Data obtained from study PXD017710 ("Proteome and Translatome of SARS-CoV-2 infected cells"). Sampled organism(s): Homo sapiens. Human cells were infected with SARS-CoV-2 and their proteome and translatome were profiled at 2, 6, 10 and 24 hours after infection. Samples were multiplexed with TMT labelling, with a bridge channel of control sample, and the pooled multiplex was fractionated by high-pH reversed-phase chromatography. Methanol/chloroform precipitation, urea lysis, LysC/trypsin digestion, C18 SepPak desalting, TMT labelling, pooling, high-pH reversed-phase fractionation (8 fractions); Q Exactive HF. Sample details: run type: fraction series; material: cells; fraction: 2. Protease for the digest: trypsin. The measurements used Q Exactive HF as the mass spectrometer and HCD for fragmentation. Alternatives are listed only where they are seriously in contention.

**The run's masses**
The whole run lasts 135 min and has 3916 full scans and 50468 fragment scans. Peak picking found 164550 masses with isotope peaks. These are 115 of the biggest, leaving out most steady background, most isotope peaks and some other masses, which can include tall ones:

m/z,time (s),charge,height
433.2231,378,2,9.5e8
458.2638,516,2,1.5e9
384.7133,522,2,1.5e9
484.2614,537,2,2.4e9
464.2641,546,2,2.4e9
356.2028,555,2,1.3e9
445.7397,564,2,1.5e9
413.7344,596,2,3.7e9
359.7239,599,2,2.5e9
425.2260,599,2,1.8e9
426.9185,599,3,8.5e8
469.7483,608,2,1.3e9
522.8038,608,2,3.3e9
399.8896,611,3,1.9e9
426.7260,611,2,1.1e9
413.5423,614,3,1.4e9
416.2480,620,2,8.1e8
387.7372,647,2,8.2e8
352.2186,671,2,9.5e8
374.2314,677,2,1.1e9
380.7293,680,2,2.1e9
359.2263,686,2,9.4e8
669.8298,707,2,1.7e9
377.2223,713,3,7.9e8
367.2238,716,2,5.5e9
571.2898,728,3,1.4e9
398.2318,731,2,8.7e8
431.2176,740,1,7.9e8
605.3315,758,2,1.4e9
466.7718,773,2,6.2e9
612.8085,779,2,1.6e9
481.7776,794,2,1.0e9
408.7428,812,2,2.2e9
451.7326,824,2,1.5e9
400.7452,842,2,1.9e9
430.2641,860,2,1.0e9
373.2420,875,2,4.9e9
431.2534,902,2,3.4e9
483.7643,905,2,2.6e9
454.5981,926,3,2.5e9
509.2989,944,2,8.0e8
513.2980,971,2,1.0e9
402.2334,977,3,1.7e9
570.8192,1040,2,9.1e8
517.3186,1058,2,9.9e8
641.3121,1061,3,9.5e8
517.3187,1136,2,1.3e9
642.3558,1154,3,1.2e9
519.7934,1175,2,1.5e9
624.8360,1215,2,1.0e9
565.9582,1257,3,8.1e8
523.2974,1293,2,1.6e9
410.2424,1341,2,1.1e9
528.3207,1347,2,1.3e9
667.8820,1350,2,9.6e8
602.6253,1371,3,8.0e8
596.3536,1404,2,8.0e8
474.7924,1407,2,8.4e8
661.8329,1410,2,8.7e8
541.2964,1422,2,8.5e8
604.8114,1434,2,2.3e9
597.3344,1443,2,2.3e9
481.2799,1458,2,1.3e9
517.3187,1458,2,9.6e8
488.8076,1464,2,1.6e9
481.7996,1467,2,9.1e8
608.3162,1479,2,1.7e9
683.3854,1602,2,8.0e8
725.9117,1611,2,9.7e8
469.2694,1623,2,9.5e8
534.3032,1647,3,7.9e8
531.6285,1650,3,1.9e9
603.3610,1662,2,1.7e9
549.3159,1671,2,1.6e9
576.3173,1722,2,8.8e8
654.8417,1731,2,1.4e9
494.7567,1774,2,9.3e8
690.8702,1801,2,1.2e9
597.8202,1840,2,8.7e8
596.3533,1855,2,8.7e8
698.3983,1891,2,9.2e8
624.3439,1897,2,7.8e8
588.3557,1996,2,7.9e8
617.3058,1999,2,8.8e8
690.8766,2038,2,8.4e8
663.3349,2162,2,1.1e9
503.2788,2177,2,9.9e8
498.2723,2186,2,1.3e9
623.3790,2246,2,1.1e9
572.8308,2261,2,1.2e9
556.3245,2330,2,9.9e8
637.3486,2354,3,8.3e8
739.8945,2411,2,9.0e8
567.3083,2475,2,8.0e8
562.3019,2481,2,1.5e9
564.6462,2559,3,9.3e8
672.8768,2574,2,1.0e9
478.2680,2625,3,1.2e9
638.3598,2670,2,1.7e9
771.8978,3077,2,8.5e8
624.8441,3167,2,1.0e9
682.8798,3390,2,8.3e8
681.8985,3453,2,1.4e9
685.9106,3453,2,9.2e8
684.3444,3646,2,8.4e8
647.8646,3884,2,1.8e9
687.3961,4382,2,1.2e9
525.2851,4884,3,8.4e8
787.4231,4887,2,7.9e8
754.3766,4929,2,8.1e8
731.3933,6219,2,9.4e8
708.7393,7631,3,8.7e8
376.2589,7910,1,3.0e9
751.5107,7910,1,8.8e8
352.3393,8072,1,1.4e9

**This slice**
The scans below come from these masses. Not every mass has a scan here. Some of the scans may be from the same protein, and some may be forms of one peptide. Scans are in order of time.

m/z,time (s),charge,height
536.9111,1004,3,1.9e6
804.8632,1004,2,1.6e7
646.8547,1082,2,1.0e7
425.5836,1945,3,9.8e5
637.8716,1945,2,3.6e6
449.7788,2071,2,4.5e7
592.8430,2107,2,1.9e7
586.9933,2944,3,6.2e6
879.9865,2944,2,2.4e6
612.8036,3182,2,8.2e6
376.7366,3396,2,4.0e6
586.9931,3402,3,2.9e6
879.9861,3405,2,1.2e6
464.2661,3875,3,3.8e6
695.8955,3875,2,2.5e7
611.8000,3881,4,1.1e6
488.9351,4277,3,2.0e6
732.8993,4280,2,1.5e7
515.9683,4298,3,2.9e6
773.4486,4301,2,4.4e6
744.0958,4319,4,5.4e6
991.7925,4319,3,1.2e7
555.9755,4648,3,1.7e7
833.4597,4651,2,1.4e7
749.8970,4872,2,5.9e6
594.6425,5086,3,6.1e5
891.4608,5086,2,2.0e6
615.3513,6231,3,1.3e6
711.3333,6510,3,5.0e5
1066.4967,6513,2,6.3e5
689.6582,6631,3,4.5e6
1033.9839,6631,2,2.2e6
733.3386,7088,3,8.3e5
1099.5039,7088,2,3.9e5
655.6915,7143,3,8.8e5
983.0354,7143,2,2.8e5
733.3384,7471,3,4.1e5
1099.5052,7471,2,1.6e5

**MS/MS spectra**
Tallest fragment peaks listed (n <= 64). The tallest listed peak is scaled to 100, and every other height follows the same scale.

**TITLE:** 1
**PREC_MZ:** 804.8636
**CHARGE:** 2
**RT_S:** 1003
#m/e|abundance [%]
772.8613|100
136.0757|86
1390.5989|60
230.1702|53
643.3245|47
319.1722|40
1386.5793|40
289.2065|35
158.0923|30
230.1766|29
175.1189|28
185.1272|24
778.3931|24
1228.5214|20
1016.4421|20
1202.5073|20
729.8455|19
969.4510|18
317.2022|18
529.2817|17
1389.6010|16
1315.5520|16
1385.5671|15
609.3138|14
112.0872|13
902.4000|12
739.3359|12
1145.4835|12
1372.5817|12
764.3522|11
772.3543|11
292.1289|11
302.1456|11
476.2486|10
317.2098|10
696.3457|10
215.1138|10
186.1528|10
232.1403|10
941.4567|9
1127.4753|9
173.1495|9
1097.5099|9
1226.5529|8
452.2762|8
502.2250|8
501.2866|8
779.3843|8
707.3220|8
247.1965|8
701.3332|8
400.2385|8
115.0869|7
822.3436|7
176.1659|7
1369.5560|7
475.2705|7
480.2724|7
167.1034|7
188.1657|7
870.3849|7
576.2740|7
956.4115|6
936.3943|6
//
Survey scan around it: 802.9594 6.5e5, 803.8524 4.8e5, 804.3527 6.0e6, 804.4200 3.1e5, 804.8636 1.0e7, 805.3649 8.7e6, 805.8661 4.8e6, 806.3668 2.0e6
Interpreted peaks: {"precursor-64(2+)": 772.86, "immonium Y": 136.08, "cleaved tag": 230.17, "b4-64": 643.32, "y3": 319.17, "a1": 289.21, "y1-17": 158.09, "y1": 175.12, "y10-64": 1228.52, "y8": 1016.44, "b6-64": 969.45, "b1": 317.20, "b3-64": 529.28, "immonium R-17": 112.09, "y7": 902.40, "y6": 739.34, "y9": 1145.48, "y3-17": 302.15, "y2-17": 215.11, "y2": 232.14, "y9-18": 1127.48, "b7-64": 1097.51, "b8-64": 1226.55, "b4": 707.32, "b2-64": 400.24, "b5": 870.38, "y5": 576.27}
Proposed peptide: (tmt)-SM(ox)ENYYQESGR (0.99)
From: ATP-dependent DNA helicase Q1 (RECQL, P46063)

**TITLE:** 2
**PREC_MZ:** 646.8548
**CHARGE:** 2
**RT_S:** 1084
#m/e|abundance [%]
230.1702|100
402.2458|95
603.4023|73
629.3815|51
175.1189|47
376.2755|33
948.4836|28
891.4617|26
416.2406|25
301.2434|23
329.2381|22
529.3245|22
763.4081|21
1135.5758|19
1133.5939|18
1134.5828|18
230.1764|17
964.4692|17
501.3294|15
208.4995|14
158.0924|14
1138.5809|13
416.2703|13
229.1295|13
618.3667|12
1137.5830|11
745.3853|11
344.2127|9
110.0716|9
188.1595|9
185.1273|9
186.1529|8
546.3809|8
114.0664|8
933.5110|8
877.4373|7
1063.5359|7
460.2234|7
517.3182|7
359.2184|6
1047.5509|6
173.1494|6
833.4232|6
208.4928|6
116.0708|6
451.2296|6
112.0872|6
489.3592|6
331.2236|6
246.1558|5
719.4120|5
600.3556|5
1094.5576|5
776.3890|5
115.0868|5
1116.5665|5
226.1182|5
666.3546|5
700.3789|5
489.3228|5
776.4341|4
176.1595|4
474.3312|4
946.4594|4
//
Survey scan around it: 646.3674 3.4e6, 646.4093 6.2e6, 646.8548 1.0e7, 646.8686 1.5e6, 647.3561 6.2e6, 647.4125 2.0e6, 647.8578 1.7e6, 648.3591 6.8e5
Interpreted peaks: {"cleaved tag": 230.17, "y4": 402.25, "y1": 175.12, "b8": 948.48, "b7": 891.46, "a1": 301.24, "b1": 329.24, "y10": 964.47, "y1-17": 158.09, "b2": 416.27, "y2-17": 229.13, "b4": 618.37, "y9": 877.44, "b3": 517.32, "b9": 1047.55, "immonium R-17": 112.09, "y2": 246.16, "b5": 719.41, "b4-18": 600.36, "y8": 776.39, "a3": 489.32, "b6": 776.43, "y10-18": 946.46}
Proposed peptide: (tmt)-VSTTTGDGVAR (0.99)
From: DENN domain-containing protein 1A (DENND1A, Q8TEH3)

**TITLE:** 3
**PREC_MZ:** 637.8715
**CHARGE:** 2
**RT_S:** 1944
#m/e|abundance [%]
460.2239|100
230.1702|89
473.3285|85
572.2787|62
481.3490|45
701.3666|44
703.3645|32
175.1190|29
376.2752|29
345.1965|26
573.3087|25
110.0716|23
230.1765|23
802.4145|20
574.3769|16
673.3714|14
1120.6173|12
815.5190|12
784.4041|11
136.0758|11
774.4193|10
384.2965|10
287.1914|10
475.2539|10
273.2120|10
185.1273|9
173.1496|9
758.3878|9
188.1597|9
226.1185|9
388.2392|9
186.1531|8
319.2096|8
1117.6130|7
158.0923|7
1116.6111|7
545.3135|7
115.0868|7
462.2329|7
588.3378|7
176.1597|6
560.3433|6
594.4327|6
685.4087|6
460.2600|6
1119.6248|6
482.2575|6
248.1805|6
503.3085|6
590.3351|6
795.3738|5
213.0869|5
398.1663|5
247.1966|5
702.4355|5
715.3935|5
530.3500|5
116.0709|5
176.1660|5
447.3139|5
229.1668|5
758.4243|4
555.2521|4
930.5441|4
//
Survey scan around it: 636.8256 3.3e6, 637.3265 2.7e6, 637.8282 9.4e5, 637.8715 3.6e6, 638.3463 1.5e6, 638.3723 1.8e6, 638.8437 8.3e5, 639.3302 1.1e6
Interpreted peaks: {"b2": 460.22, "cleaved tag": 230.17, "y2": 473.33, "b4": 701.37, "y1": 376.28, "b1": 345.20, "b3": 573.31, "b5": 802.41, "y3": 574.38, "a4": 673.37, "y5": 815.52, "b5-18": 784.40, "a5": 774.42, "a3": 545.31, "y4-17": 685.41, "y4": 702.44, "y6": 930.54}
Proposed peptide: (tmt)-DDIQTPK(tmt) (0.99)
From: Protein TASOR (TASOR, Q9UK61)

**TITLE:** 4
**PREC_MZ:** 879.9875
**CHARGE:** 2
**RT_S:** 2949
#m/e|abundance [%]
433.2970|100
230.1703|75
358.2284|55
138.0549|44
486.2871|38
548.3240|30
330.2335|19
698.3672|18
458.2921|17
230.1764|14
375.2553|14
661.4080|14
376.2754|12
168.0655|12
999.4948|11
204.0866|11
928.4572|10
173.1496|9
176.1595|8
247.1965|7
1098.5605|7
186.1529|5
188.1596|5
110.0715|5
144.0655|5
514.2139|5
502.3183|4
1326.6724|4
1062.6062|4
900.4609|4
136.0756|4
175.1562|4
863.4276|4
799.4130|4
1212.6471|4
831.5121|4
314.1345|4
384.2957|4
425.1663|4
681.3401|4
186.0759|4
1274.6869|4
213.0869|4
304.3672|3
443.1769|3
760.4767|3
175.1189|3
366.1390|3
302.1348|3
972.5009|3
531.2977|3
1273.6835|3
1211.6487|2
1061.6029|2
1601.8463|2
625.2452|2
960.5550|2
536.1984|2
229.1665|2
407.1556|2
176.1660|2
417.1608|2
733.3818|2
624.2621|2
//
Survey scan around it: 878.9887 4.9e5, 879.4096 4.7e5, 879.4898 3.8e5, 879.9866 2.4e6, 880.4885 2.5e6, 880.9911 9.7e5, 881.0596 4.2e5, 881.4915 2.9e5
Interpreted peaks: {"y2": 433.30, "cleaved tag": 230.17, "b1": 358.23, "b2": 486.29, "y3": 548.32, "a1": 330.23, "b4": 698.37, "a2": 458.29, "y4": 661.41, "y1": 376.28, "b7": 999.49, "b6": 928.46, "b8": 1098.56, "int. PDTEA": 514.21, "b10": 1326.67, "a6": 900.46, "b5": 799.41, "y6": 831.51, "int. PDT": 314.13, "b4-17": 681.34, "y10 13C": 1274.69, "int. PD": 213.09, "int. PDTE": 443.18, "y5": 760.48, "int. TEA": 302.13, "y10": 1273.68, "b9": 1211.65, "y8": 1061.60, "y7": 960.56, "int. DTEA": 417.16}
Proposed peptide: (tmt)-QQPDTEAVLN(deam)GK(tmt) (0.99)
From: Methylosome subunit pICln (CLNS1A, P54105)

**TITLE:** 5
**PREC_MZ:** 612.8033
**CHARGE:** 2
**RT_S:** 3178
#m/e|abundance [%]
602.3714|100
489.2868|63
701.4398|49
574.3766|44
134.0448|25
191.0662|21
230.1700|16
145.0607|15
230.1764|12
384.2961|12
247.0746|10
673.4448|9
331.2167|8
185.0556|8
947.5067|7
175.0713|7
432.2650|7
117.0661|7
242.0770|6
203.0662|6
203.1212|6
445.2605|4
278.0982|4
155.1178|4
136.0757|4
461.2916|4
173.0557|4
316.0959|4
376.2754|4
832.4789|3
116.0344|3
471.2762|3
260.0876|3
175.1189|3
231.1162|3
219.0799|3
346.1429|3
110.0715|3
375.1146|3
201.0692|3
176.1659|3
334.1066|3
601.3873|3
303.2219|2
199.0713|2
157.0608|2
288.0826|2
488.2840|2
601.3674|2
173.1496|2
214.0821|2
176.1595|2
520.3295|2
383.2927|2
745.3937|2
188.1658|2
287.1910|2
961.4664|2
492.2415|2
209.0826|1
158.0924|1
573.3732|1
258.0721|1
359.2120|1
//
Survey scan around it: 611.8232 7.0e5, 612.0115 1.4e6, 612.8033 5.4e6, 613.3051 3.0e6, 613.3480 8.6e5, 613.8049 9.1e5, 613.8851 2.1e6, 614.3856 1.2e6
Interpreted peaks: {"b4": 602.37, "b3": 489.29, "b5": 701.44, "a4": 574.38, "y1": 134.04, "y2": 191.07, "cleaved tag": 230.17, "int. SG": 145.06, "int. MD": 247.07, "a5": 673.44, "b1": 331.22, "int. DS-18": 185.06, "b7": 947.51, "int. DS-28": 175.07, "b2": 432.27, "int. SG-28": 117.07, "int. DS": 203.07, "int. VM-28": 203.12, "y3": 278.10, "a3": 461.29, "y2-18": 173.06, "int. MDS-18": 316.10, "b6": 832.48, "y1-18": 116.03, "b3-18": 471.28, "y3-18": 260.09, "int. VM": 231.12, "int. MD-28": 219.08, "int. VMD": 346.14, "y4-18": 375.11, "int. MDS": 334.11, "a1": 303.22}
Proposed peptide: (tmt)-TTGIVMDSGD (0.99)
From: Actin, cytoplasmic 1 (ACTB, P60709) (or a close relative)

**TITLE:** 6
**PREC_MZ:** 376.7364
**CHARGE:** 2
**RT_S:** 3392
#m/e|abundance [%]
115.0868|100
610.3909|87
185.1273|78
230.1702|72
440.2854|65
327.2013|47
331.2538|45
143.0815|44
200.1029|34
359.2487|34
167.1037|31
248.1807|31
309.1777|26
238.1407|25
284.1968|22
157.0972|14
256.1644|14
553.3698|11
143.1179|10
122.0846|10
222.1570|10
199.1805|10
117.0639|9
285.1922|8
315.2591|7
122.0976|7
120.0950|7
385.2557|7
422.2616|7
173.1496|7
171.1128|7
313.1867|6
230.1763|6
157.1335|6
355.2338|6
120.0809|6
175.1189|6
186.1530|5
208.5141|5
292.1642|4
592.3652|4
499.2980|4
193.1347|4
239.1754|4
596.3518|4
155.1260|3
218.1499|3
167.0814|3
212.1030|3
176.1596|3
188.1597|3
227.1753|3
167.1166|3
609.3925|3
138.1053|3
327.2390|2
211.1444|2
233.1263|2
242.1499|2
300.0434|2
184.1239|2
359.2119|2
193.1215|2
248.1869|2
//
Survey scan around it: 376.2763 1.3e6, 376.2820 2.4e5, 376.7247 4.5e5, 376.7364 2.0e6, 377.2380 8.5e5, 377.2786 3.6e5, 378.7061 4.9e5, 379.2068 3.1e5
Interpreted peaks: no ion series assigned
Proposed peptide: unassigned

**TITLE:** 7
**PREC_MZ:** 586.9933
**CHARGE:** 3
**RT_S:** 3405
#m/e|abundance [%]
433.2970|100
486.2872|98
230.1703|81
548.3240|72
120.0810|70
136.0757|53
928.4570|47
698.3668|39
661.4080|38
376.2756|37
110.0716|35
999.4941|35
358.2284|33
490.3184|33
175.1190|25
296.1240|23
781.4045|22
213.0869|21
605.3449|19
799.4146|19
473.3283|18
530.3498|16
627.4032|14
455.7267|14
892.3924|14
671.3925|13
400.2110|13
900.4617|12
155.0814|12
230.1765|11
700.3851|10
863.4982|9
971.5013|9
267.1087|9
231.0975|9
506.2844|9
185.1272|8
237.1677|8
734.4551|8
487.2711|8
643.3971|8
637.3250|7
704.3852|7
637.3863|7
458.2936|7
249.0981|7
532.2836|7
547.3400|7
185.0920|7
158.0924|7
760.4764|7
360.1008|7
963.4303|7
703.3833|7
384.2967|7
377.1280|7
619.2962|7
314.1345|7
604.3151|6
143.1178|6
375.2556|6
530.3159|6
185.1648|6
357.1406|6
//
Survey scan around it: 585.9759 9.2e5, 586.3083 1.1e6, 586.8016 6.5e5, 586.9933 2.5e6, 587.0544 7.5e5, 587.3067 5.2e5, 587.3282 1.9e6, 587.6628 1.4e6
The same neutral mass as scan 4, at another charge, but 8 min later. Shared peaks include that scan's b5, b6, b7, y1, y2, y3, y4 and y5.
Interpreted peaks: {"y2": 433.30, "b2": 486.29, "cleaved tag": 230.17, "y3": 548.32, "b6": 928.46, "b4": 698.37, "y4": 661.41, "y1": 376.28, "b7": 999.49, "b1": 358.23, "int. PDT-18": 296.12, "b5-18": 781.40, "int. PD": 213.09, "b5": 799.41, "a6": 900.46, "a7": 971.50, "int. TE": 231.10, "y4-18": 643.40, "a2": 458.29, "int. PD-28": 185.09, "y5": 760.48, "int. PDT": 314.13, "y3-18": 530.32}
Proposed peptide: (tmt)-QQPDTEAVLN(deam)GK(tmt) (0.99)
From: Methylosome subunit pICln (CLNS1A, P54105)

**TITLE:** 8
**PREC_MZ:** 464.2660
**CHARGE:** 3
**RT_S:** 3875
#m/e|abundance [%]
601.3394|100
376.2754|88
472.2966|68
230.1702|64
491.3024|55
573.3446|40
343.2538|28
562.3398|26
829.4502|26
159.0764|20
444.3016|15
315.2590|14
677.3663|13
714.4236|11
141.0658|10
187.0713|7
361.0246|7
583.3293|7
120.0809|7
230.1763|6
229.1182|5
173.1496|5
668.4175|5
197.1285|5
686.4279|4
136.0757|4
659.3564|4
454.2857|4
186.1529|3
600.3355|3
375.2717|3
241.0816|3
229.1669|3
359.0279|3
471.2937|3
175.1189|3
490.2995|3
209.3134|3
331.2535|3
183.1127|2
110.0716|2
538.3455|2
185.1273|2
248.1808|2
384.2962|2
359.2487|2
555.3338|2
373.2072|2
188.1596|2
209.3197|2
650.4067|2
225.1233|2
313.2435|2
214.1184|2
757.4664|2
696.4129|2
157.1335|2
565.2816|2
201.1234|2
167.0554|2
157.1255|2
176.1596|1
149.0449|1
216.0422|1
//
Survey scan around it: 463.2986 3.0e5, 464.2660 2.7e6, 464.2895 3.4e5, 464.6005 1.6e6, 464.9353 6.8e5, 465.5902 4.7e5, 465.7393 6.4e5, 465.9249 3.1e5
Interpreted peaks: {"b3": 601.34, "y1": 376.28, "b2": 472.30, "cleaved tag": 230.17, "y2": 491.30, "a3": 573.34, "b1": 343.25, "y3": 562.34, "b5": 829.45, "int. DA-28": 159.08, "a2": 444.30, "a1": 315.26, "y4": 677.37, "b4": 714.42, "int. DA": 187.07, "b3-18": 583.33, "int. LD": 229.12, "a4": 686.43, "y4-18": 659.36, "b2-18": 454.29, "y1-17": 359.25, "b4-18": 696.41, "int. LD-28": 201.12}
Proposed peptide: (tmt)-LEELDADK(tmt) (0.99)
From: ATP-binding cassette sub-family F member 2 (ABCF2, Q9UG63)

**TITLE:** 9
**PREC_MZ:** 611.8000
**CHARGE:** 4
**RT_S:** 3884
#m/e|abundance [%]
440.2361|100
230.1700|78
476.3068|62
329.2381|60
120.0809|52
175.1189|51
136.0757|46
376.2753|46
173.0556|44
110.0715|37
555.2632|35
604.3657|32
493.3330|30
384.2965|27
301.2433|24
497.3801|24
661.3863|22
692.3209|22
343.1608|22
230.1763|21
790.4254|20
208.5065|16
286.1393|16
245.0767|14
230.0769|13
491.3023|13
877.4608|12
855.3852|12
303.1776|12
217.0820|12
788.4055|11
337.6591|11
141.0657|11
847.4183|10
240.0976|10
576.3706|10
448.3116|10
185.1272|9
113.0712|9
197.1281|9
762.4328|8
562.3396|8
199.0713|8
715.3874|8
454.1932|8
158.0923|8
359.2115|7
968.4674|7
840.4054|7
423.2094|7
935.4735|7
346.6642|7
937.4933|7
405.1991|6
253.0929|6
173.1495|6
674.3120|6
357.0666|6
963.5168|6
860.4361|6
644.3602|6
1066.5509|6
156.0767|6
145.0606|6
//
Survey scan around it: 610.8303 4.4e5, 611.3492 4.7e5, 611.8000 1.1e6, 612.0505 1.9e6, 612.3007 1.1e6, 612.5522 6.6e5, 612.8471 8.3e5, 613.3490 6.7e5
Interpreted peaks: {"y3": 440.24, "cleaved tag": 230.17, "b2": 476.31, "b1": 329.24, "immonium F": 120.08, "y1": 175.12, "immonium Y": 136.08, "immonium H": 110.07, "y4": 555.26, "b3": 604.37, "a1": 301.24, "b4": 661.39, "y5": 692.32, "int. LND": 343.16, "int. DE": 245.08, "int. ND": 230.08, "b6": 877.46, "y6": 855.39, "y2": 303.18, "int. TD": 217.08, "a3": 576.37, "a2": 448.31, "b5": 762.43, "int. TD-18": 199.07, "y1-17": 158.09, "y7": 968.47, "y3-17": 423.21, "y5(2+)": 346.66, "int. HN(deam)": 253.09, "b6-17": 860.44, "b4-17": 644.36}
Proposed peptide: (tmt)-VFQGTDEQLNDLYHN(deam)HQR (0.99)
From: DNA repair protein RAD50 (RAD50, Q92878)

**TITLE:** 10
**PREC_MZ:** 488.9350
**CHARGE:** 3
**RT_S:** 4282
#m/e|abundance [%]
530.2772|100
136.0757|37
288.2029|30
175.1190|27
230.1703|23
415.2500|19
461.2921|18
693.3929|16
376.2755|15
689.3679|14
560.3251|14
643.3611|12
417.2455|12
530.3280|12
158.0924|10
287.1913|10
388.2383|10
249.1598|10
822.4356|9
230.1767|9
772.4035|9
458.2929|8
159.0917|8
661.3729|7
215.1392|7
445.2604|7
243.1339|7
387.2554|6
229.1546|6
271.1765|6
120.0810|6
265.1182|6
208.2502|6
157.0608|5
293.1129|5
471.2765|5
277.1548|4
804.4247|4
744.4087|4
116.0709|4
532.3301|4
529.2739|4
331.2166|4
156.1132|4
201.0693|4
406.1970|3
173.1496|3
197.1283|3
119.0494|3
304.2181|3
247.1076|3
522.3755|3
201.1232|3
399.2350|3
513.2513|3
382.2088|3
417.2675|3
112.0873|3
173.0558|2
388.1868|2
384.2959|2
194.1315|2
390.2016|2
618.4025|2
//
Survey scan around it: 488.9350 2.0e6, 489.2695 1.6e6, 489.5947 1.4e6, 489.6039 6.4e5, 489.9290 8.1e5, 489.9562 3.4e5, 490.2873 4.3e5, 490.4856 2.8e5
Interpreted peaks: {"b3": 530.28, "immonium Y": 136.08, "y2": 288.20, "y1": 175.12, "cleaved tag": 230.17, "b2": 415.25, "y5": 693.39, "b4": 643.36, "y3": 417.25, "y4": 530.33, "y1-17": 158.09, "b1": 287.19, "int. YI-28": 249.16, "y6": 822.44, "b5": 772.40, "int. IE-28": 215.14, "int. IE": 243.13, "a2": 387.26, "y2-17": 271.18, "int. EY-28": 265.12, "int. EY": 293.11, "int. YI": 277.15, "y6-18": 804.42, "a5": 744.41, "int. IEY": 406.20, "y3-18": 399.24, "b3-17": 513.25, "immonium R-17": 112.09, "int. IEY-18": 388.19}
Proposed peptide: (tmt)-GQDIEYIEIR (0.99)
From: DNA repair protein RAD50 (RAD50, Q92878)

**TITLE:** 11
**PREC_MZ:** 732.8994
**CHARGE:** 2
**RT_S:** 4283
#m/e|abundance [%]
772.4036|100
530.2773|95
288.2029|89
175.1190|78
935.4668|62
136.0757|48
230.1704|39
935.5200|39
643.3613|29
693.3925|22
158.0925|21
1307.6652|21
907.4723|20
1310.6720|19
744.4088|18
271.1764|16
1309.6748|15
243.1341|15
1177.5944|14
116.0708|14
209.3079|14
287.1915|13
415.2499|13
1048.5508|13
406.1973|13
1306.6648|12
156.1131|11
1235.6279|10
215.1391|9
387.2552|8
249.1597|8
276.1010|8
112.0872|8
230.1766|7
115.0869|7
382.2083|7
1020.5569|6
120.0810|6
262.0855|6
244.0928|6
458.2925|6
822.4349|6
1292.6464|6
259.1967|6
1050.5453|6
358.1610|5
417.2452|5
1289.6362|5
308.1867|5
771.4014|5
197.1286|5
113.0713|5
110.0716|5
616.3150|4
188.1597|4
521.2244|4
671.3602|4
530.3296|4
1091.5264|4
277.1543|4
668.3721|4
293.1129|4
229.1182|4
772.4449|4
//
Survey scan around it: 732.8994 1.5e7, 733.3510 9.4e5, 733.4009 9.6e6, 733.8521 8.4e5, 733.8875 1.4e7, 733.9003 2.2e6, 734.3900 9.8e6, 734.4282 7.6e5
The same neutral mass as scan 10, in a different charge state and at about the same time. The peaks in common include that scan's b4, b5, y1, y2, y3, y4, y5 and y6.
Interpreted peaks: {"b5": 772.40, "b3": 530.28, "y2": 288.20, "y1": 175.12, "b6": 935.47, "immonium Y": 136.08, "cleaved tag": 230.17, "y7": 935.52, "b4": 643.36, "y5": 693.39, "y1-17": 158.09, "a6": 907.47, "a5": 744.41, "y2-17": 271.18, "int. IE": 243.13, "b8": 1177.59, "b1": 287.19, "b2": 415.25, "b7": 1048.55, "int. IEY": 406.20, "int. IE-28": 215.14, "a2": 387.26, "int. YI-28": 249.16, "immonium R-17": 112.09, "a7": 1020.56, "int. QD": 244.09, "y6": 822.43, "a1": 259.20, "y8": 1050.55, "int. DIE": 358.16, "y3": 417.25, "int. DIEY": 521.22, "y4": 530.33, "int. YI": 277.15, "int. EY": 293.11, "int. DI": 229.12}
Proposed peptide: (tmt)-GQDIEYIEIR (0.99)
From: DNA repair protein RAD50 (RAD50, Q92878)

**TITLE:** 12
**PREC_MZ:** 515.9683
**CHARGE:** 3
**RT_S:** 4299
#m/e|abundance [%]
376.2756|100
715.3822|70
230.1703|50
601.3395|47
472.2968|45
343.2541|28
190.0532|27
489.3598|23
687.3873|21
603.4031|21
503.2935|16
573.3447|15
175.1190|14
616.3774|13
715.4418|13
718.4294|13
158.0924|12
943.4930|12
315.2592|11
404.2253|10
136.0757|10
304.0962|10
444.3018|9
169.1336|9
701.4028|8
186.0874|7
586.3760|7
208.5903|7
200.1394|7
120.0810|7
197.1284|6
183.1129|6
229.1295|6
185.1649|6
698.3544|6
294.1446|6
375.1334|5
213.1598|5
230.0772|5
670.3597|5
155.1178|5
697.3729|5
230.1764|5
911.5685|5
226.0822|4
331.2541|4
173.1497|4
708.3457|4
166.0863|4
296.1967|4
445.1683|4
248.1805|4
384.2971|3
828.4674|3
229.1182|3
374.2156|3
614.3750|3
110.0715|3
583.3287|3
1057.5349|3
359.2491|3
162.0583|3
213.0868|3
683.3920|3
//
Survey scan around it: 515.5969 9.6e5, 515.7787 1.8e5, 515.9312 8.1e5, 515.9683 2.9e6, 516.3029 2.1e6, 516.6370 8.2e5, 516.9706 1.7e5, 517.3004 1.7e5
Interpreted peaks: {"y1": 376.28, "b4": 715.38, "cleaved tag": 230.17, "b3": 601.34, "b2": 472.30, "b1": 343.25, "y2": 489.36, "a4": 687.39, "y3": 603.40, "a3": 573.34, "y4": 718.43, "b6": 943.49, "a1": 315.26, "a2": 444.30, "y4-17": 701.40, "y3-17": 586.38, "b4-17": 698.35, "int. DN": 230.08, "b4-18": 697.37, "b5": 828.47, "int. ID": 229.12, "b3-18": 583.33, "b7": 1057.53, "y1-17": 359.25}
Proposed peptide: (tmt)-LEENIDNIK(tmt) (0.99)
From: DNA repair protein RAD50 (RAD50, Q92878)

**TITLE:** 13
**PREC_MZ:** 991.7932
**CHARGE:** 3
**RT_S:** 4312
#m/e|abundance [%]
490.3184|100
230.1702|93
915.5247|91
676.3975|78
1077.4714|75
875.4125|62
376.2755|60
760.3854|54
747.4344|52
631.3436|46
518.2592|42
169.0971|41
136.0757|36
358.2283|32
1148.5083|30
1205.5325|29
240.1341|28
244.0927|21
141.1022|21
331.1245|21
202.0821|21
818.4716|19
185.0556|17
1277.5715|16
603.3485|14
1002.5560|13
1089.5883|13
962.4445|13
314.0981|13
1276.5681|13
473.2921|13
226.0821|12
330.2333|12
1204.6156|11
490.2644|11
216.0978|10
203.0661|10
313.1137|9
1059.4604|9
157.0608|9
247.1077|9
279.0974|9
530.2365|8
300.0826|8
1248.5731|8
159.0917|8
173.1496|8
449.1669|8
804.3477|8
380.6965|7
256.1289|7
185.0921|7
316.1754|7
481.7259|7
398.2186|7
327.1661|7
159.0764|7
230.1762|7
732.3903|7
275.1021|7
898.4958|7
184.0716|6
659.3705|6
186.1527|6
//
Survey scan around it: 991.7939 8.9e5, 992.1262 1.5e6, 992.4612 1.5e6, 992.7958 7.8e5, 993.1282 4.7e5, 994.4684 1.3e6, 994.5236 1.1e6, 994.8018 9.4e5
Interpreted peaks: {"y2": 490.32, "cleaved tag": 230.17, "y6": 915.52, "y3": 676.40, "b7": 1077.47, "b5": 875.41, "y1": 376.28, "b4": 760.39, "y4": 747.43, "b3": 631.34, "b2": 518.26, "int. PA": 169.10, "immonium Y": 136.08, "b1": 358.23, "b8": 1148.51, "b9": 1205.53, "int. PAA": 240.13, "int. NE": 244.09, "int. PA-28": 141.10, "int. SNE": 331.12, "int. SN": 202.08, "y5": 818.47, "int. DS-18": 185.06, "b10 13C": 1277.57, "a3": 603.35, "y7": 1002.56, "y8": 1089.59, "b6": 962.44, "b10": 1276.57, "y2-17": 473.29, "int. NE-18": 226.08, "a1": 330.23, "y9": 1204.62, "a2": 490.26, "int. GAS": 216.10, "int. DS": 203.07, "int. SNE-18": 313.11, "b7-18": 1059.46, "int. YD": 279.10, "a10": 1248.57, "immonium W": 159.09, "int. SPA": 256.13, "int. SP": 185.09, "int. SPAA": 327.17, "int. AS": 159.08, "a4": 732.39, "y6-17": 898.50, "int. SN-18": 184.07, "y3-17": 659.37}
Proposed peptide: (tmt)-QC(cam)LEDSDAGASNEYDSSPAAWNK(tmt) (0.99)
From: ATP-dependent DNA helicase Q1 (RECQL, P46063)

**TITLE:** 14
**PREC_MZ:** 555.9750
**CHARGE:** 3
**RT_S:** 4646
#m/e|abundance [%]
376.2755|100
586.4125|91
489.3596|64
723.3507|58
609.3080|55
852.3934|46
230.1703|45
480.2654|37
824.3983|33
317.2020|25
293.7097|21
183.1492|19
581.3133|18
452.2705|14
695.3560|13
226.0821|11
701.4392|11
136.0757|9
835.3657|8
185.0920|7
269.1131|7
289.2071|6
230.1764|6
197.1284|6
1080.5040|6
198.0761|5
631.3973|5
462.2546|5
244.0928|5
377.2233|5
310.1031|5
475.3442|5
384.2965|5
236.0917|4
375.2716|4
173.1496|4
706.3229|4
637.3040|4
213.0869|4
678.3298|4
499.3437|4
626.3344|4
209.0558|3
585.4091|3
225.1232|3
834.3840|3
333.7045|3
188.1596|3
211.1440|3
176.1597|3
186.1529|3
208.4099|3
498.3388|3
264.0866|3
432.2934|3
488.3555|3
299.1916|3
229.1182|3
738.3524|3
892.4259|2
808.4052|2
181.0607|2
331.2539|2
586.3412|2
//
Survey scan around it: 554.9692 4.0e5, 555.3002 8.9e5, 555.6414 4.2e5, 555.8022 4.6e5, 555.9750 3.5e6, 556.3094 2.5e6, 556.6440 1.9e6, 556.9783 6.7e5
Interpreted peaks: {"y1": 376.28, "y3": 586.41, "y2": 489.36, "b4": 723.35, "b3": 609.31, "b5": 852.39, "cleaved tag": 230.17, "b2": 480.27, "a5": 824.40, "b1": 317.20, "y3(2+)": 293.71, "int. PL-28": 183.15, "a3": 581.31, "a2": 452.27, "a4": 695.36, "int. EN-18": 226.08, "y4": 701.44, "immonium Y": 136.08, "b5-17": 835.37, "int. DP-28": 185.09, "a1": 289.21, "b7": 1080.50, "b2-18": 462.25, "int. EN": 244.09, "b4-17": 706.32, "int. DP": 213.09, "b5-18": 834.38, "int. PL": 211.14, "int. LD": 229.12}
Proposed peptide: (tmt)-SYENELDPLK(tmt) (0.99)
From: DNA repair protein RAD50 (RAD50, Q92878)

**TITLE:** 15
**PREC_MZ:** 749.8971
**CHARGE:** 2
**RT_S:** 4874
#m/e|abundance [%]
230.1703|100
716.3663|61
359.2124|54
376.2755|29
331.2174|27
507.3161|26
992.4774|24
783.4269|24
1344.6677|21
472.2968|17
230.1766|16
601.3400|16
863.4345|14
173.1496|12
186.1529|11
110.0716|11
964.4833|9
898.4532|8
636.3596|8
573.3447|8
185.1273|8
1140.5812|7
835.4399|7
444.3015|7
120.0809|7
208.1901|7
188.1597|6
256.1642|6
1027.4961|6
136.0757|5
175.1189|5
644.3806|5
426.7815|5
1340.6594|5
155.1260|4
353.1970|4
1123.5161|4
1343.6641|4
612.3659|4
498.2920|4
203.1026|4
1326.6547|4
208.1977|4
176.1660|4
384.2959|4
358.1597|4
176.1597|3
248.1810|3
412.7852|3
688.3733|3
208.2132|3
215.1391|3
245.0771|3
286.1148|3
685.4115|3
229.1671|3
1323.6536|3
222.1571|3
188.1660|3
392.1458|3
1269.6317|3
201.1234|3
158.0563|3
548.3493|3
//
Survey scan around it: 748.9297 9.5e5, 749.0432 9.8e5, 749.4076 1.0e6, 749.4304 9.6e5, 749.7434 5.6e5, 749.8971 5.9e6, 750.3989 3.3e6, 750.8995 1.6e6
Interpreted peaks: {"cleaved tag": 230.17, "b4": 716.37, "b1": 359.21, "y1": 376.28, "a1": 331.22, "y2": 507.32, "b6": 992.48, "y4": 783.43, "b2": 472.30, "b3": 601.34, "b5": 863.43, "a6": 964.48, "y5": 898.45, "y3": 636.36, "a3": 573.34, "y7": 1140.58, "a5": 835.44, "a2": 444.30, "immonium F": 120.08, "y6": 1027.50, "b7": 1123.52, "int. LED": 358.16, "a4": 688.37, "int. ED": 245.08, "int. EDF": 392.15}
Proposed peptide: (tmt)-ELEDFEMK(tmt) (0.99)
From: ATP-binding cassette sub-family F member 2 (ABCF2, Q9UG63)

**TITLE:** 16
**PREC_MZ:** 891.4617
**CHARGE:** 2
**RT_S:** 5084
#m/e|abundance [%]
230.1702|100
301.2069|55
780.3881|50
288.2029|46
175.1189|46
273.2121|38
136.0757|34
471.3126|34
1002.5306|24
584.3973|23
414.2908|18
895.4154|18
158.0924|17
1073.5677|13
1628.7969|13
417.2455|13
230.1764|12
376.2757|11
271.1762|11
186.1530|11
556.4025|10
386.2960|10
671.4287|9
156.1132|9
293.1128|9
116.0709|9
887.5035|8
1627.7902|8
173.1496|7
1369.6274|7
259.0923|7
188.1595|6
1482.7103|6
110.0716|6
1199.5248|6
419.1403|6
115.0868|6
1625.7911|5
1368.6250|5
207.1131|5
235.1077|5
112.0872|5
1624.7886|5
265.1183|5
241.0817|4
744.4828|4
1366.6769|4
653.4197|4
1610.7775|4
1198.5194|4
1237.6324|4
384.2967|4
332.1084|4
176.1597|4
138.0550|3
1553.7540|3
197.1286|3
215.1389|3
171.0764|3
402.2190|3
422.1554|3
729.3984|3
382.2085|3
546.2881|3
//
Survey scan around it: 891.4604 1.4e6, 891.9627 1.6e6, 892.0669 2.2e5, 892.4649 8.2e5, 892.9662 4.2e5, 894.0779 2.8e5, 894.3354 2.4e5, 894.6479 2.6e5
Interpreted peaks: {"cleaved tag": 230.17, "b1": 301.21, "y6": 780.39, "y2": 288.20, "y1": 175.12, "a1": 273.21, "immonium Y": 136.08, "b3": 471.31, "b8": 1002.53, "b4": 584.40, "b2": 414.29, "y7": 895.42, "y1-17": 158.09, "b9": 1073.57, "y3": 417.25, "y2-17": 271.18, "a4": 556.40, "a2": 386.30, "b5": 671.43, "int. YE": 293.11, "b7": 887.50, "y12 13C": 1369.63, "int. EE": 259.09, "int. STDD": 419.14, "y12": 1368.63, "int. AY-28": 207.11, "int. AY": 235.11, "immonium R-17": 112.09, "int. YE-28": 265.12, "int. EE-18": 241.08, "b5-18": 653.42, "y10": 1198.52, "int. TDD": 332.11, "int. YEE": 422.16, "y4": 546.29}
Proposed peptide: (tmt)-ALGLSTDDAYEELR (0.99)
From: Protein TASOR (TASOR, Q9UK61)

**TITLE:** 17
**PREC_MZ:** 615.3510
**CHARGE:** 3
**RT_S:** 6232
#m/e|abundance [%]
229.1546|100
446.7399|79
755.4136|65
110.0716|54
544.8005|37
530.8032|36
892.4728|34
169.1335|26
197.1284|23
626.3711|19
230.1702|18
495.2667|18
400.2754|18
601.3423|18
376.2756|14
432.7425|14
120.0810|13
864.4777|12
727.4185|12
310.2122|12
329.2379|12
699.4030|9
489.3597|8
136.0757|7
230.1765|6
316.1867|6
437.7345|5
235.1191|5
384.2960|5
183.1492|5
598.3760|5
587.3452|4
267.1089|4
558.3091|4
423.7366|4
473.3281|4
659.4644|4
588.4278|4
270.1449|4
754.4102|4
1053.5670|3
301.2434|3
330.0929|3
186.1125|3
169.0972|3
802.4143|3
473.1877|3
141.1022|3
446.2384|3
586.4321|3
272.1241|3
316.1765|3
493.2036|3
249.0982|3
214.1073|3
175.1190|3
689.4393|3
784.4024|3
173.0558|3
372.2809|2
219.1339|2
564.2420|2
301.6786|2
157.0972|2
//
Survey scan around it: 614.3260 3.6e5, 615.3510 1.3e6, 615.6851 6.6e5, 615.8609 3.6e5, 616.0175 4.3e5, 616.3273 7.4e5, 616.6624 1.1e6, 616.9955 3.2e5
Interpreted peaks: {"y2": 229.15, "b6(2+)": 446.74, "b5": 755.41, "immonium H": 110.07, "b8(2+)": 544.80, "b6": 892.47, "int. PV-28": 169.13, "int. PV": 197.13, "b4": 626.37, "cleaved tag": 230.17, "b7(2+)": 495.27, "b2": 400.28, "b9(2+)": 601.34, "a6": 864.48, "a5": 727.42, "int. PVL": 310.21, "b1": 329.24, "b11-18(2+)": 699.40, "b6-18(2+)": 437.73, "int. HP": 235.12, "a4": 598.38, "int. EH": 267.11, "a1": 301.24, "int. AP": 169.10, "int. AP-28": 141.10, "int. PEEH": 493.20, "int. EH-18": 249.10, "a2": 372.28}
Proposed peptide: (tmt)-VAPEEHPVLLTEAPL (0.99)
From: Actin, cytoplasmic 1 (ACTB, P60709) (or a close relative)

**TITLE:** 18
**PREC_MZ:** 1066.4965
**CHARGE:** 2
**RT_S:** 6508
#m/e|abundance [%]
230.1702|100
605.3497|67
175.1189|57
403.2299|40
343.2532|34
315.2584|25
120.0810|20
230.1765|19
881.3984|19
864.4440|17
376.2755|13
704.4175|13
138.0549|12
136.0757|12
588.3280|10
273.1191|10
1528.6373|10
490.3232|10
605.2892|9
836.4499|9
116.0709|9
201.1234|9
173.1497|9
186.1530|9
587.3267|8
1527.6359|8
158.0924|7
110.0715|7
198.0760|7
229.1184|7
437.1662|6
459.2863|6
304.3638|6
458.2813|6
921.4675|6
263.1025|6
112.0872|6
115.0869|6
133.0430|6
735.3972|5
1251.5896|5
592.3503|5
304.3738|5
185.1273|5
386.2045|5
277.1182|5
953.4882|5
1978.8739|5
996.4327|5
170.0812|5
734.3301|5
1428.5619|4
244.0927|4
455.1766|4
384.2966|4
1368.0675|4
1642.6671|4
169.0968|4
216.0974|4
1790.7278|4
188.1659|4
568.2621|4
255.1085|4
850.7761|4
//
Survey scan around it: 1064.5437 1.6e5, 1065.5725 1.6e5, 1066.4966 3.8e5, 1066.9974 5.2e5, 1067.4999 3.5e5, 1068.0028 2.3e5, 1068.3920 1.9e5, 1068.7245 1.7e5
Interpreted peaks: {"cleaved tag": 230.17, "b3": 605.35, "y1": 175.12, "y3": 403.23, "b1": 343.25, "a1": 315.26, "immonium F": 120.08, "y7": 881.40, "b5": 864.44, "b4": 704.42, "y2-17": 273.12, "y13 13C": 1528.64, "b2": 490.32, "y5": 605.29, "a5": 836.45, "int. DL-28": 201.12, "y13": 1527.64, "y1-17": 158.09, "int. DL": 229.12, "b6": 921.47, "int. FD": 263.10, "immonium R-17": 112.09, "immonium C(cam)": 133.04, "b9": 1251.59, "y3-17": 386.20, "int. FE": 277.12, "y8": 996.43, "y6": 734.33, "y12": 1428.56, "int. QD": 244.09, "y14": 1642.67, "int. SQ": 216.10}
Proposed peptide: (tmt)-LFDVC(cam)GSQDFESDLDR (0.99)
From: DNA repair protein RAD50 (RAD50, Q92878)

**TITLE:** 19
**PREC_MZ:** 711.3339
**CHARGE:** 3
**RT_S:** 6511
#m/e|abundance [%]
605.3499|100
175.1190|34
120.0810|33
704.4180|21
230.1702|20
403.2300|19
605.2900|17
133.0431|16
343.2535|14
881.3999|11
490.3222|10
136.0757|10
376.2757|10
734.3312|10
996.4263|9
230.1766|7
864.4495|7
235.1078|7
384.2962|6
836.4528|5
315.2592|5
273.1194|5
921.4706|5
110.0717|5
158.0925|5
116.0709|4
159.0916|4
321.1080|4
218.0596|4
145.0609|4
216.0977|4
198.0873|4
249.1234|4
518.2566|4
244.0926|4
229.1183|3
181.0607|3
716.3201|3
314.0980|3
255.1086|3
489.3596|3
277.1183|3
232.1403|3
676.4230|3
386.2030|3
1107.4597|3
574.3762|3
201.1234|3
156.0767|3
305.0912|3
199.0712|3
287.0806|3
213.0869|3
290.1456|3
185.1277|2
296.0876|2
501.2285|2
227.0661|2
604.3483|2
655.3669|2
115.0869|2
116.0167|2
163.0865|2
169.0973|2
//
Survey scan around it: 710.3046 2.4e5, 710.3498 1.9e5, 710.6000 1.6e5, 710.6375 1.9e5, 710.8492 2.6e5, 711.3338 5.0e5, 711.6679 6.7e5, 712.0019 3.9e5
The same neutral mass as scan 18, in a different charge state and at about the same time. The peaks in common include scan 18's b5, b6, y1, y3, y5, y6, y7 and y8.
Interpreted peaks: {"b3": 605.35, "y1": 175.12, "immonium F": 120.08, "b4": 704.42, "cleaved tag": 230.17, "y3": 403.23, "y5": 605.29, "immonium C(cam)": 133.04, "b1": 343.25, "y7": 881.40, "b2": 490.32, "y6": 734.33, "y8": 996.43, "b5": 864.45, "a5": 836.45, "a1": 315.26, "y2-17": 273.12, "b6": 921.47, "y1-17": 158.09, "int. C(cam)G": 218.06, "int. GS": 145.06, "int. SQ": 216.10, "int. SQ-18": 198.09, "int. FE-28": 249.12, "y4": 518.26, "int. QD": 244.09, "int. DL": 229.12, "y6-18": 716.32, "int. FE": 277.12, "a4": 676.42, "y3-17": 386.20, "y9-17": 1107.46, "int. DL-28": 201.12, "int. C(cam)GS": 305.09, "int. C(cam)GS-18": 287.08, "y2": 290.15, "y4-17": 501.23}
Proposed peptide: (tmt)-LFDVC(cam)GSQDFESDLDR (0.99)
From: DNA repair protein RAD50 (RAD50, Q92878)

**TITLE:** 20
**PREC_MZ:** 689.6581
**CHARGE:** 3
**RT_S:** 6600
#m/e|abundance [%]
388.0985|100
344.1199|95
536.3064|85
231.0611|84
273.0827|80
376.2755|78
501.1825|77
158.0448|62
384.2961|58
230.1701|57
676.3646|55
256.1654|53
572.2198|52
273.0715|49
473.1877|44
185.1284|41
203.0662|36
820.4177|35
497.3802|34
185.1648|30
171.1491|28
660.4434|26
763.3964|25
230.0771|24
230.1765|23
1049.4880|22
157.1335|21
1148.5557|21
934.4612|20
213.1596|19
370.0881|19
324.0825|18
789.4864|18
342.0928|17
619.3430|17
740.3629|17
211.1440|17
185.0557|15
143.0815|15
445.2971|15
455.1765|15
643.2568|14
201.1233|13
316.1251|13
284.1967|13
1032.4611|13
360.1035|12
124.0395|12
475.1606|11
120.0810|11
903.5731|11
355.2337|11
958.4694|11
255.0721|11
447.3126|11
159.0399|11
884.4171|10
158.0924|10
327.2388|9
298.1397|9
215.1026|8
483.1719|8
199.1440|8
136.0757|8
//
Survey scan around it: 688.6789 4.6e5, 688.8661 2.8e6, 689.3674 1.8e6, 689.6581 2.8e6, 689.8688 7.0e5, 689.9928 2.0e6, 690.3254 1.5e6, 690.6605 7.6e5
Interpreted peaks: {"b3": 388.10, "y2": 536.31, "y1": 376.28, "b4": 501.18, "b1": 158.04, "cleaved tag": 230.17, "y4-64": 676.36, "int. IAA": 256.17, "b5": 572.22, "b2": 273.07, "a4": 473.19, "y6-64": 820.42, "y5-64": 763.40, "y8-64": 1049.49, "y9-64": 1148.56, "y7-64": 934.46, "b3-18": 370.09, "y3-64": 619.34, "y4": 740.36, "b6": 643.26, "int. NGSG": 316.13, "int. ALV": 284.20, "a3": 360.10, "int. AALV": 355.23, "y6": 884.42, "b4-18": 483.17}
Proposed peptide: (ac)-DDDIAALVVDNGSGM(ox)C(cam)K(tmt) (0.99)
From: Actin, cytoplasmic 1 (ACTB, P60709)

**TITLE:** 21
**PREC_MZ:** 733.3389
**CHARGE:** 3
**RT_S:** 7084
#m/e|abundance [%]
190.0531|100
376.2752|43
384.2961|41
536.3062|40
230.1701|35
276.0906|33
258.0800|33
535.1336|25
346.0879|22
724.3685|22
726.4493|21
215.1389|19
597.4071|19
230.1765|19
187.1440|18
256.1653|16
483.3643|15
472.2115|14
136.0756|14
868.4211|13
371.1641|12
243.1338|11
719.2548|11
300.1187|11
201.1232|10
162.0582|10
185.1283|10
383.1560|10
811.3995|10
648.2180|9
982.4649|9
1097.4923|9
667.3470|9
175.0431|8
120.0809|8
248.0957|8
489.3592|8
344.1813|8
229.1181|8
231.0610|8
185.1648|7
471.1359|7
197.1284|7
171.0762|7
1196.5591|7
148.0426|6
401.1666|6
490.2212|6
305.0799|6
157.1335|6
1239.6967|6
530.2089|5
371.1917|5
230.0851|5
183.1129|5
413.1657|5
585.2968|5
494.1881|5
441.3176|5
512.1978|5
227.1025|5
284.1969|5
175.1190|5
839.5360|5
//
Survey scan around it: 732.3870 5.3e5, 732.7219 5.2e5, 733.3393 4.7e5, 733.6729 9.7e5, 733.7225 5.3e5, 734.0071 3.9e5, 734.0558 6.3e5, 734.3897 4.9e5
Interpreted peaks: {"b1": 190.05, "y1": 376.28, "y2": 536.31, "cleaved tag": 230.17, "b4": 535.13, "int. DDD": 346.09, "y4": 724.37, "int. IAA": 256.17, "y6": 868.42, "b6": 719.25, "a1": 162.06, "y5": 811.40, "b5": 648.22, "y7": 982.46, "y8": 1097.49, "y3": 667.35, "b4-64": 471.14, "y9": 1196.56, "b2": 305.08, "int. DIAA": 371.19, "int. ALV": 284.20}
Proposed peptide: (ac)-M(ox)DDDIAALVVDNGSGMC(cam)K(tmt) (0.99)
From: Actin, cytoplasmic 1 (ACTB, P60709)

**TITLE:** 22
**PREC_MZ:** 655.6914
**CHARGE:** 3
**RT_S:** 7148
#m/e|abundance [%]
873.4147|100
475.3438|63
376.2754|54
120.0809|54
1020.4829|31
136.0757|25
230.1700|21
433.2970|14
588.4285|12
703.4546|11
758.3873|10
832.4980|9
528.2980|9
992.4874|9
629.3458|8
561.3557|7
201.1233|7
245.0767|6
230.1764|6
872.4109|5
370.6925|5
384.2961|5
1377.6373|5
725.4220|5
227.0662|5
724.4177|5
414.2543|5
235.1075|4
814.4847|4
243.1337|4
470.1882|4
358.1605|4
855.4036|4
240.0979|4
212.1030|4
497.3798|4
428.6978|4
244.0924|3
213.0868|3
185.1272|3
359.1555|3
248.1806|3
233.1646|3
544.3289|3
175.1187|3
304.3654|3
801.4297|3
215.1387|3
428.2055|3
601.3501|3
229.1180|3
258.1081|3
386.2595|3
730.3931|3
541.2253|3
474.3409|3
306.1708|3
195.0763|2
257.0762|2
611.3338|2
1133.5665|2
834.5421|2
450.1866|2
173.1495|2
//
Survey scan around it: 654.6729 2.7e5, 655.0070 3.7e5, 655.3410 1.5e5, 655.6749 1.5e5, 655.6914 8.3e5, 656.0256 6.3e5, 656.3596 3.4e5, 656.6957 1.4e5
Interpreted peaks: {"b6": 873.41, "y2": 475.34, "y1": 376.28, "immonium F": 120.08, "b7": 1020.48, "cleaved tag": 230.17, "y3": 588.43, "y4": 703.45, "b5": 758.39, "y5": 832.50, "b3": 528.30, "a7": 992.49, "b4": 629.35, "int. DI-28": 201.12, "int. ED": 245.08, "b10": 1377.64, "int. ED-18": 227.07, "b2": 414.25, "y5-18": 814.48, "int. IE": 243.13, "int. IED": 358.16, "b6-18": 855.40, "int. IE-28": 215.14, "a4": 601.35, "int. DI": 229.12, "a2": 386.26, "a5": 730.39, "b4-18": 611.33, "b8": 1133.57}
Proposed peptide: (tmt)-PSNTEDFIEDIVK(tmt) (0.99)
From: ATP-dependent DNA helicase Q1 (RECQL, P46063)

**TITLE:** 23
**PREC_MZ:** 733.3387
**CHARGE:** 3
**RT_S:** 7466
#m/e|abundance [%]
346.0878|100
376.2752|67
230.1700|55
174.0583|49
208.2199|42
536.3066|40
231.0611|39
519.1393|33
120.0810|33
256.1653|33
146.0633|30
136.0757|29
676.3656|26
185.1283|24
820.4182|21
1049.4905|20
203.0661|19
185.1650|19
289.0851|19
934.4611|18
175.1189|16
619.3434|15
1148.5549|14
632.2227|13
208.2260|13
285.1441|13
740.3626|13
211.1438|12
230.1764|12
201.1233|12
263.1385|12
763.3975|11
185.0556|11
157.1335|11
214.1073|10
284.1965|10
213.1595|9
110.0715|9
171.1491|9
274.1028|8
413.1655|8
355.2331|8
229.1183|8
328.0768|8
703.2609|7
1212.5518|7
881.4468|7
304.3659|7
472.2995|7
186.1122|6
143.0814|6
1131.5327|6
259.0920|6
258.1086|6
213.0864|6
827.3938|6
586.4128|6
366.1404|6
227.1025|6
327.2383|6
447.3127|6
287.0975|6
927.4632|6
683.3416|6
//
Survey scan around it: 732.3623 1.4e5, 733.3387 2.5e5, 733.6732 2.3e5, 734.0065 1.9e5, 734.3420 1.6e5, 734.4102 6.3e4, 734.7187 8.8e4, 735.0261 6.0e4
Compared with scan 20, this peptide measures about 131.04 Da heavier. The peaks in common include scan 20's y1, y2 and y4. Moved by the same mass: that scan's b1 to 289.09 (b2 here), b3 to 519.14 (b4 here), b4 to 632.22 (b5 here), b5 to 703.26 (b6 here).
Interpreted peaks: {"int. DDD": 346.09, "y1": 376.28, "cleaved tag": 230.17, "b1": 174.06, "y2": 536.31, "b4": 519.14, "int. IAA": 256.17, "a1": 146.06, "y4-64": 676.37, "y6-64": 820.42, "y8-64": 1049.49, "b2": 289.09, "y7-64": 934.46, "y3-64": 619.34, "y9-64": 1148.55, "b5": 632.22, "y4": 740.36, "y5-64": 763.40, "int. ALV": 284.20, "int. AALV": 355.23, "b6": 703.26, "y9": 1212.55, "y5": 827.39, "int. DNG": 287.10, "y3": 683.34}
Proposed peptide: (ac)-MDDDIAALVVDNGSGM(ox)C(cam)K(tmt) (0.99)
From: Actin, cytoplasmic 1 (ACTB, P60709)

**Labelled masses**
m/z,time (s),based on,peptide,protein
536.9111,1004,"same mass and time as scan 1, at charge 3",(tmt)-SM(ox)ENYYQESGR,RECQL
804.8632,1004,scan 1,(tmt)-SM(ox)ENYYQESGR,RECQL
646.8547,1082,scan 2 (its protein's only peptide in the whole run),(tmt)-VSTTTGDGVAR,DENND1A (rests on one peptide)
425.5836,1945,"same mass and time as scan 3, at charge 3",(tmt)-DDIQTPK(tmt),TASOR
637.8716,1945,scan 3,(tmt)-DDIQTPK(tmt),TASOR
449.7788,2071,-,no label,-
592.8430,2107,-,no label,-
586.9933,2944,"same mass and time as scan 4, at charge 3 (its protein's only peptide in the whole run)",(tmt)-QQPDTEAVLN(deam)GK(tmt),CLNS1A (rests on one peptide)
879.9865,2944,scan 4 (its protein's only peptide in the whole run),(tmt)-QQPDTEAVLN(deam)GK(tmt),CLNS1A (rests on one peptide)
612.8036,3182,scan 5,(tmt)-TTGIVMDSGD,ACTB (or a close relative)
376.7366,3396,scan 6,no label,-
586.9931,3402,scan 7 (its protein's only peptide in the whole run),(tmt)-QQPDTEAVLN(deam)GK(tmt),CLNS1A (rests on one peptide)
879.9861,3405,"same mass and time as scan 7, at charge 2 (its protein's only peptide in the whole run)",(tmt)-QQPDTEAVLN(deam)GK(tmt),CLNS1A (rests on one peptide)
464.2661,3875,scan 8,(tmt)-LEELDADK(tmt),ABCF2
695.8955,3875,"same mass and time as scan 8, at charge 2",(tmt)-LEELDADK(tmt),ABCF2
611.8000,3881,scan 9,(tmt)-VFQGTDEQLNDLYHN(deam)HQR,RAD50
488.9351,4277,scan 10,(tmt)-GQDIEYIEIR,RAD50
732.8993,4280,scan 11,(tmt)-GQDIEYIEIR,RAD50
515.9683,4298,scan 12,(tmt)-LEENIDNIK(tmt),RAD50
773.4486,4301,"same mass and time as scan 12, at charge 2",(tmt)-LEENIDNIK(tmt),RAD50
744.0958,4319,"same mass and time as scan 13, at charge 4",(tmt)-QC(cam)LEDSDAGASNEYDSSPAAWNK(tmt),RECQL
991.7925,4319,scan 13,(tmt)-QC(cam)LEDSDAGASNEYDSSPAAWNK(tmt),RECQL
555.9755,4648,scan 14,(tmt)-SYENELDPLK(tmt),RAD50
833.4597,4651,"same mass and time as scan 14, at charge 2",(tmt)-SYENELDPLK(tmt),RAD50
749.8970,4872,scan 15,(tmt)-ELEDFEMK(tmt),ABCF2
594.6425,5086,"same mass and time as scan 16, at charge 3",(tmt)-ALGLSTDDAYEELR,TASOR
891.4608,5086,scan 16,(tmt)-ALGLSTDDAYEELR,TASOR
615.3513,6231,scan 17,(tmt)-VAPEEHPVLLTEAPL,ACTB (or a close relative)
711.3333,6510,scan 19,(tmt)-LFDVC(cam)GSQDFESDLDR,RAD50
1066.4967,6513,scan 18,(tmt)-LFDVC(cam)GSQDFESDLDR,RAD50
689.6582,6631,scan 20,(ac)-DDDIAALVVDNGSGM(ox)C(cam)K(tmt),ACTB
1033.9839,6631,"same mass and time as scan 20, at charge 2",(ac)-DDDIAALVVDNGSGM(ox)C(cam)K(tmt),ACTB
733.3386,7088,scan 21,(ac)-M(ox)DDDIAALVVDNGSGMC(cam)K(tmt),ACTB
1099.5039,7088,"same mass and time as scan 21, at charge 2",(ac)-M(ox)DDDIAALVVDNGSGMC(cam)K(tmt),ACTB
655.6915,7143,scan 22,(tmt)-PSNTEDFIEDIVK(tmt),RECQL
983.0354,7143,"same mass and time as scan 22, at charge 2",(tmt)-PSNTEDFIEDIVK(tmt),RECQL
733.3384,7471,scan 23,(ac)-MDDDIAALVVDNGSGM(ox)C(cam)K(tmt),ACTB
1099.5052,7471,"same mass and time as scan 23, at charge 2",(ac)-MDDDIAALVVDNGSGM(ox)C(cam)K(tmt),ACTB

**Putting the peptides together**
- Scans 1, 13 and 22: 3 peptides of ATP-dependent DNA helicase Q1 (RECQL, P46063). These scans cover residues 48-70, 294-306 and 394-404 of its 649 residues.
- Scans 3 and 16: 2 peptides of Protein TASOR (TASOR, Q9UK61). These scans cover residues 329-335 and 796-809 of its 1670 residues.
- Scans 5, 17, 20, 21 and 23: 4 peptides of Actin, cytoplasmic 1 (ACTB, P60709). These scans cover residues 1-18, 96-110 and 148-157 of its 375 residues. 2 of the peptides could also come from a close relative.
- Scans 8 and 15: 2 peptides of ATP-binding cassette sub-family F member 2 (ABCF2, Q9UG63). These scans cover residues 59-66 and 196-203 of its 623 residues.
- Scans 9, 10, 11, 12, 14, 18 and 19: 5 peptides of DNA repair protein RAD50 (RAD50, Q92878). These scans cover residues 243-252, 296-313, 629-644, 1060-1068 and 1157-1166 of its 1312 residues.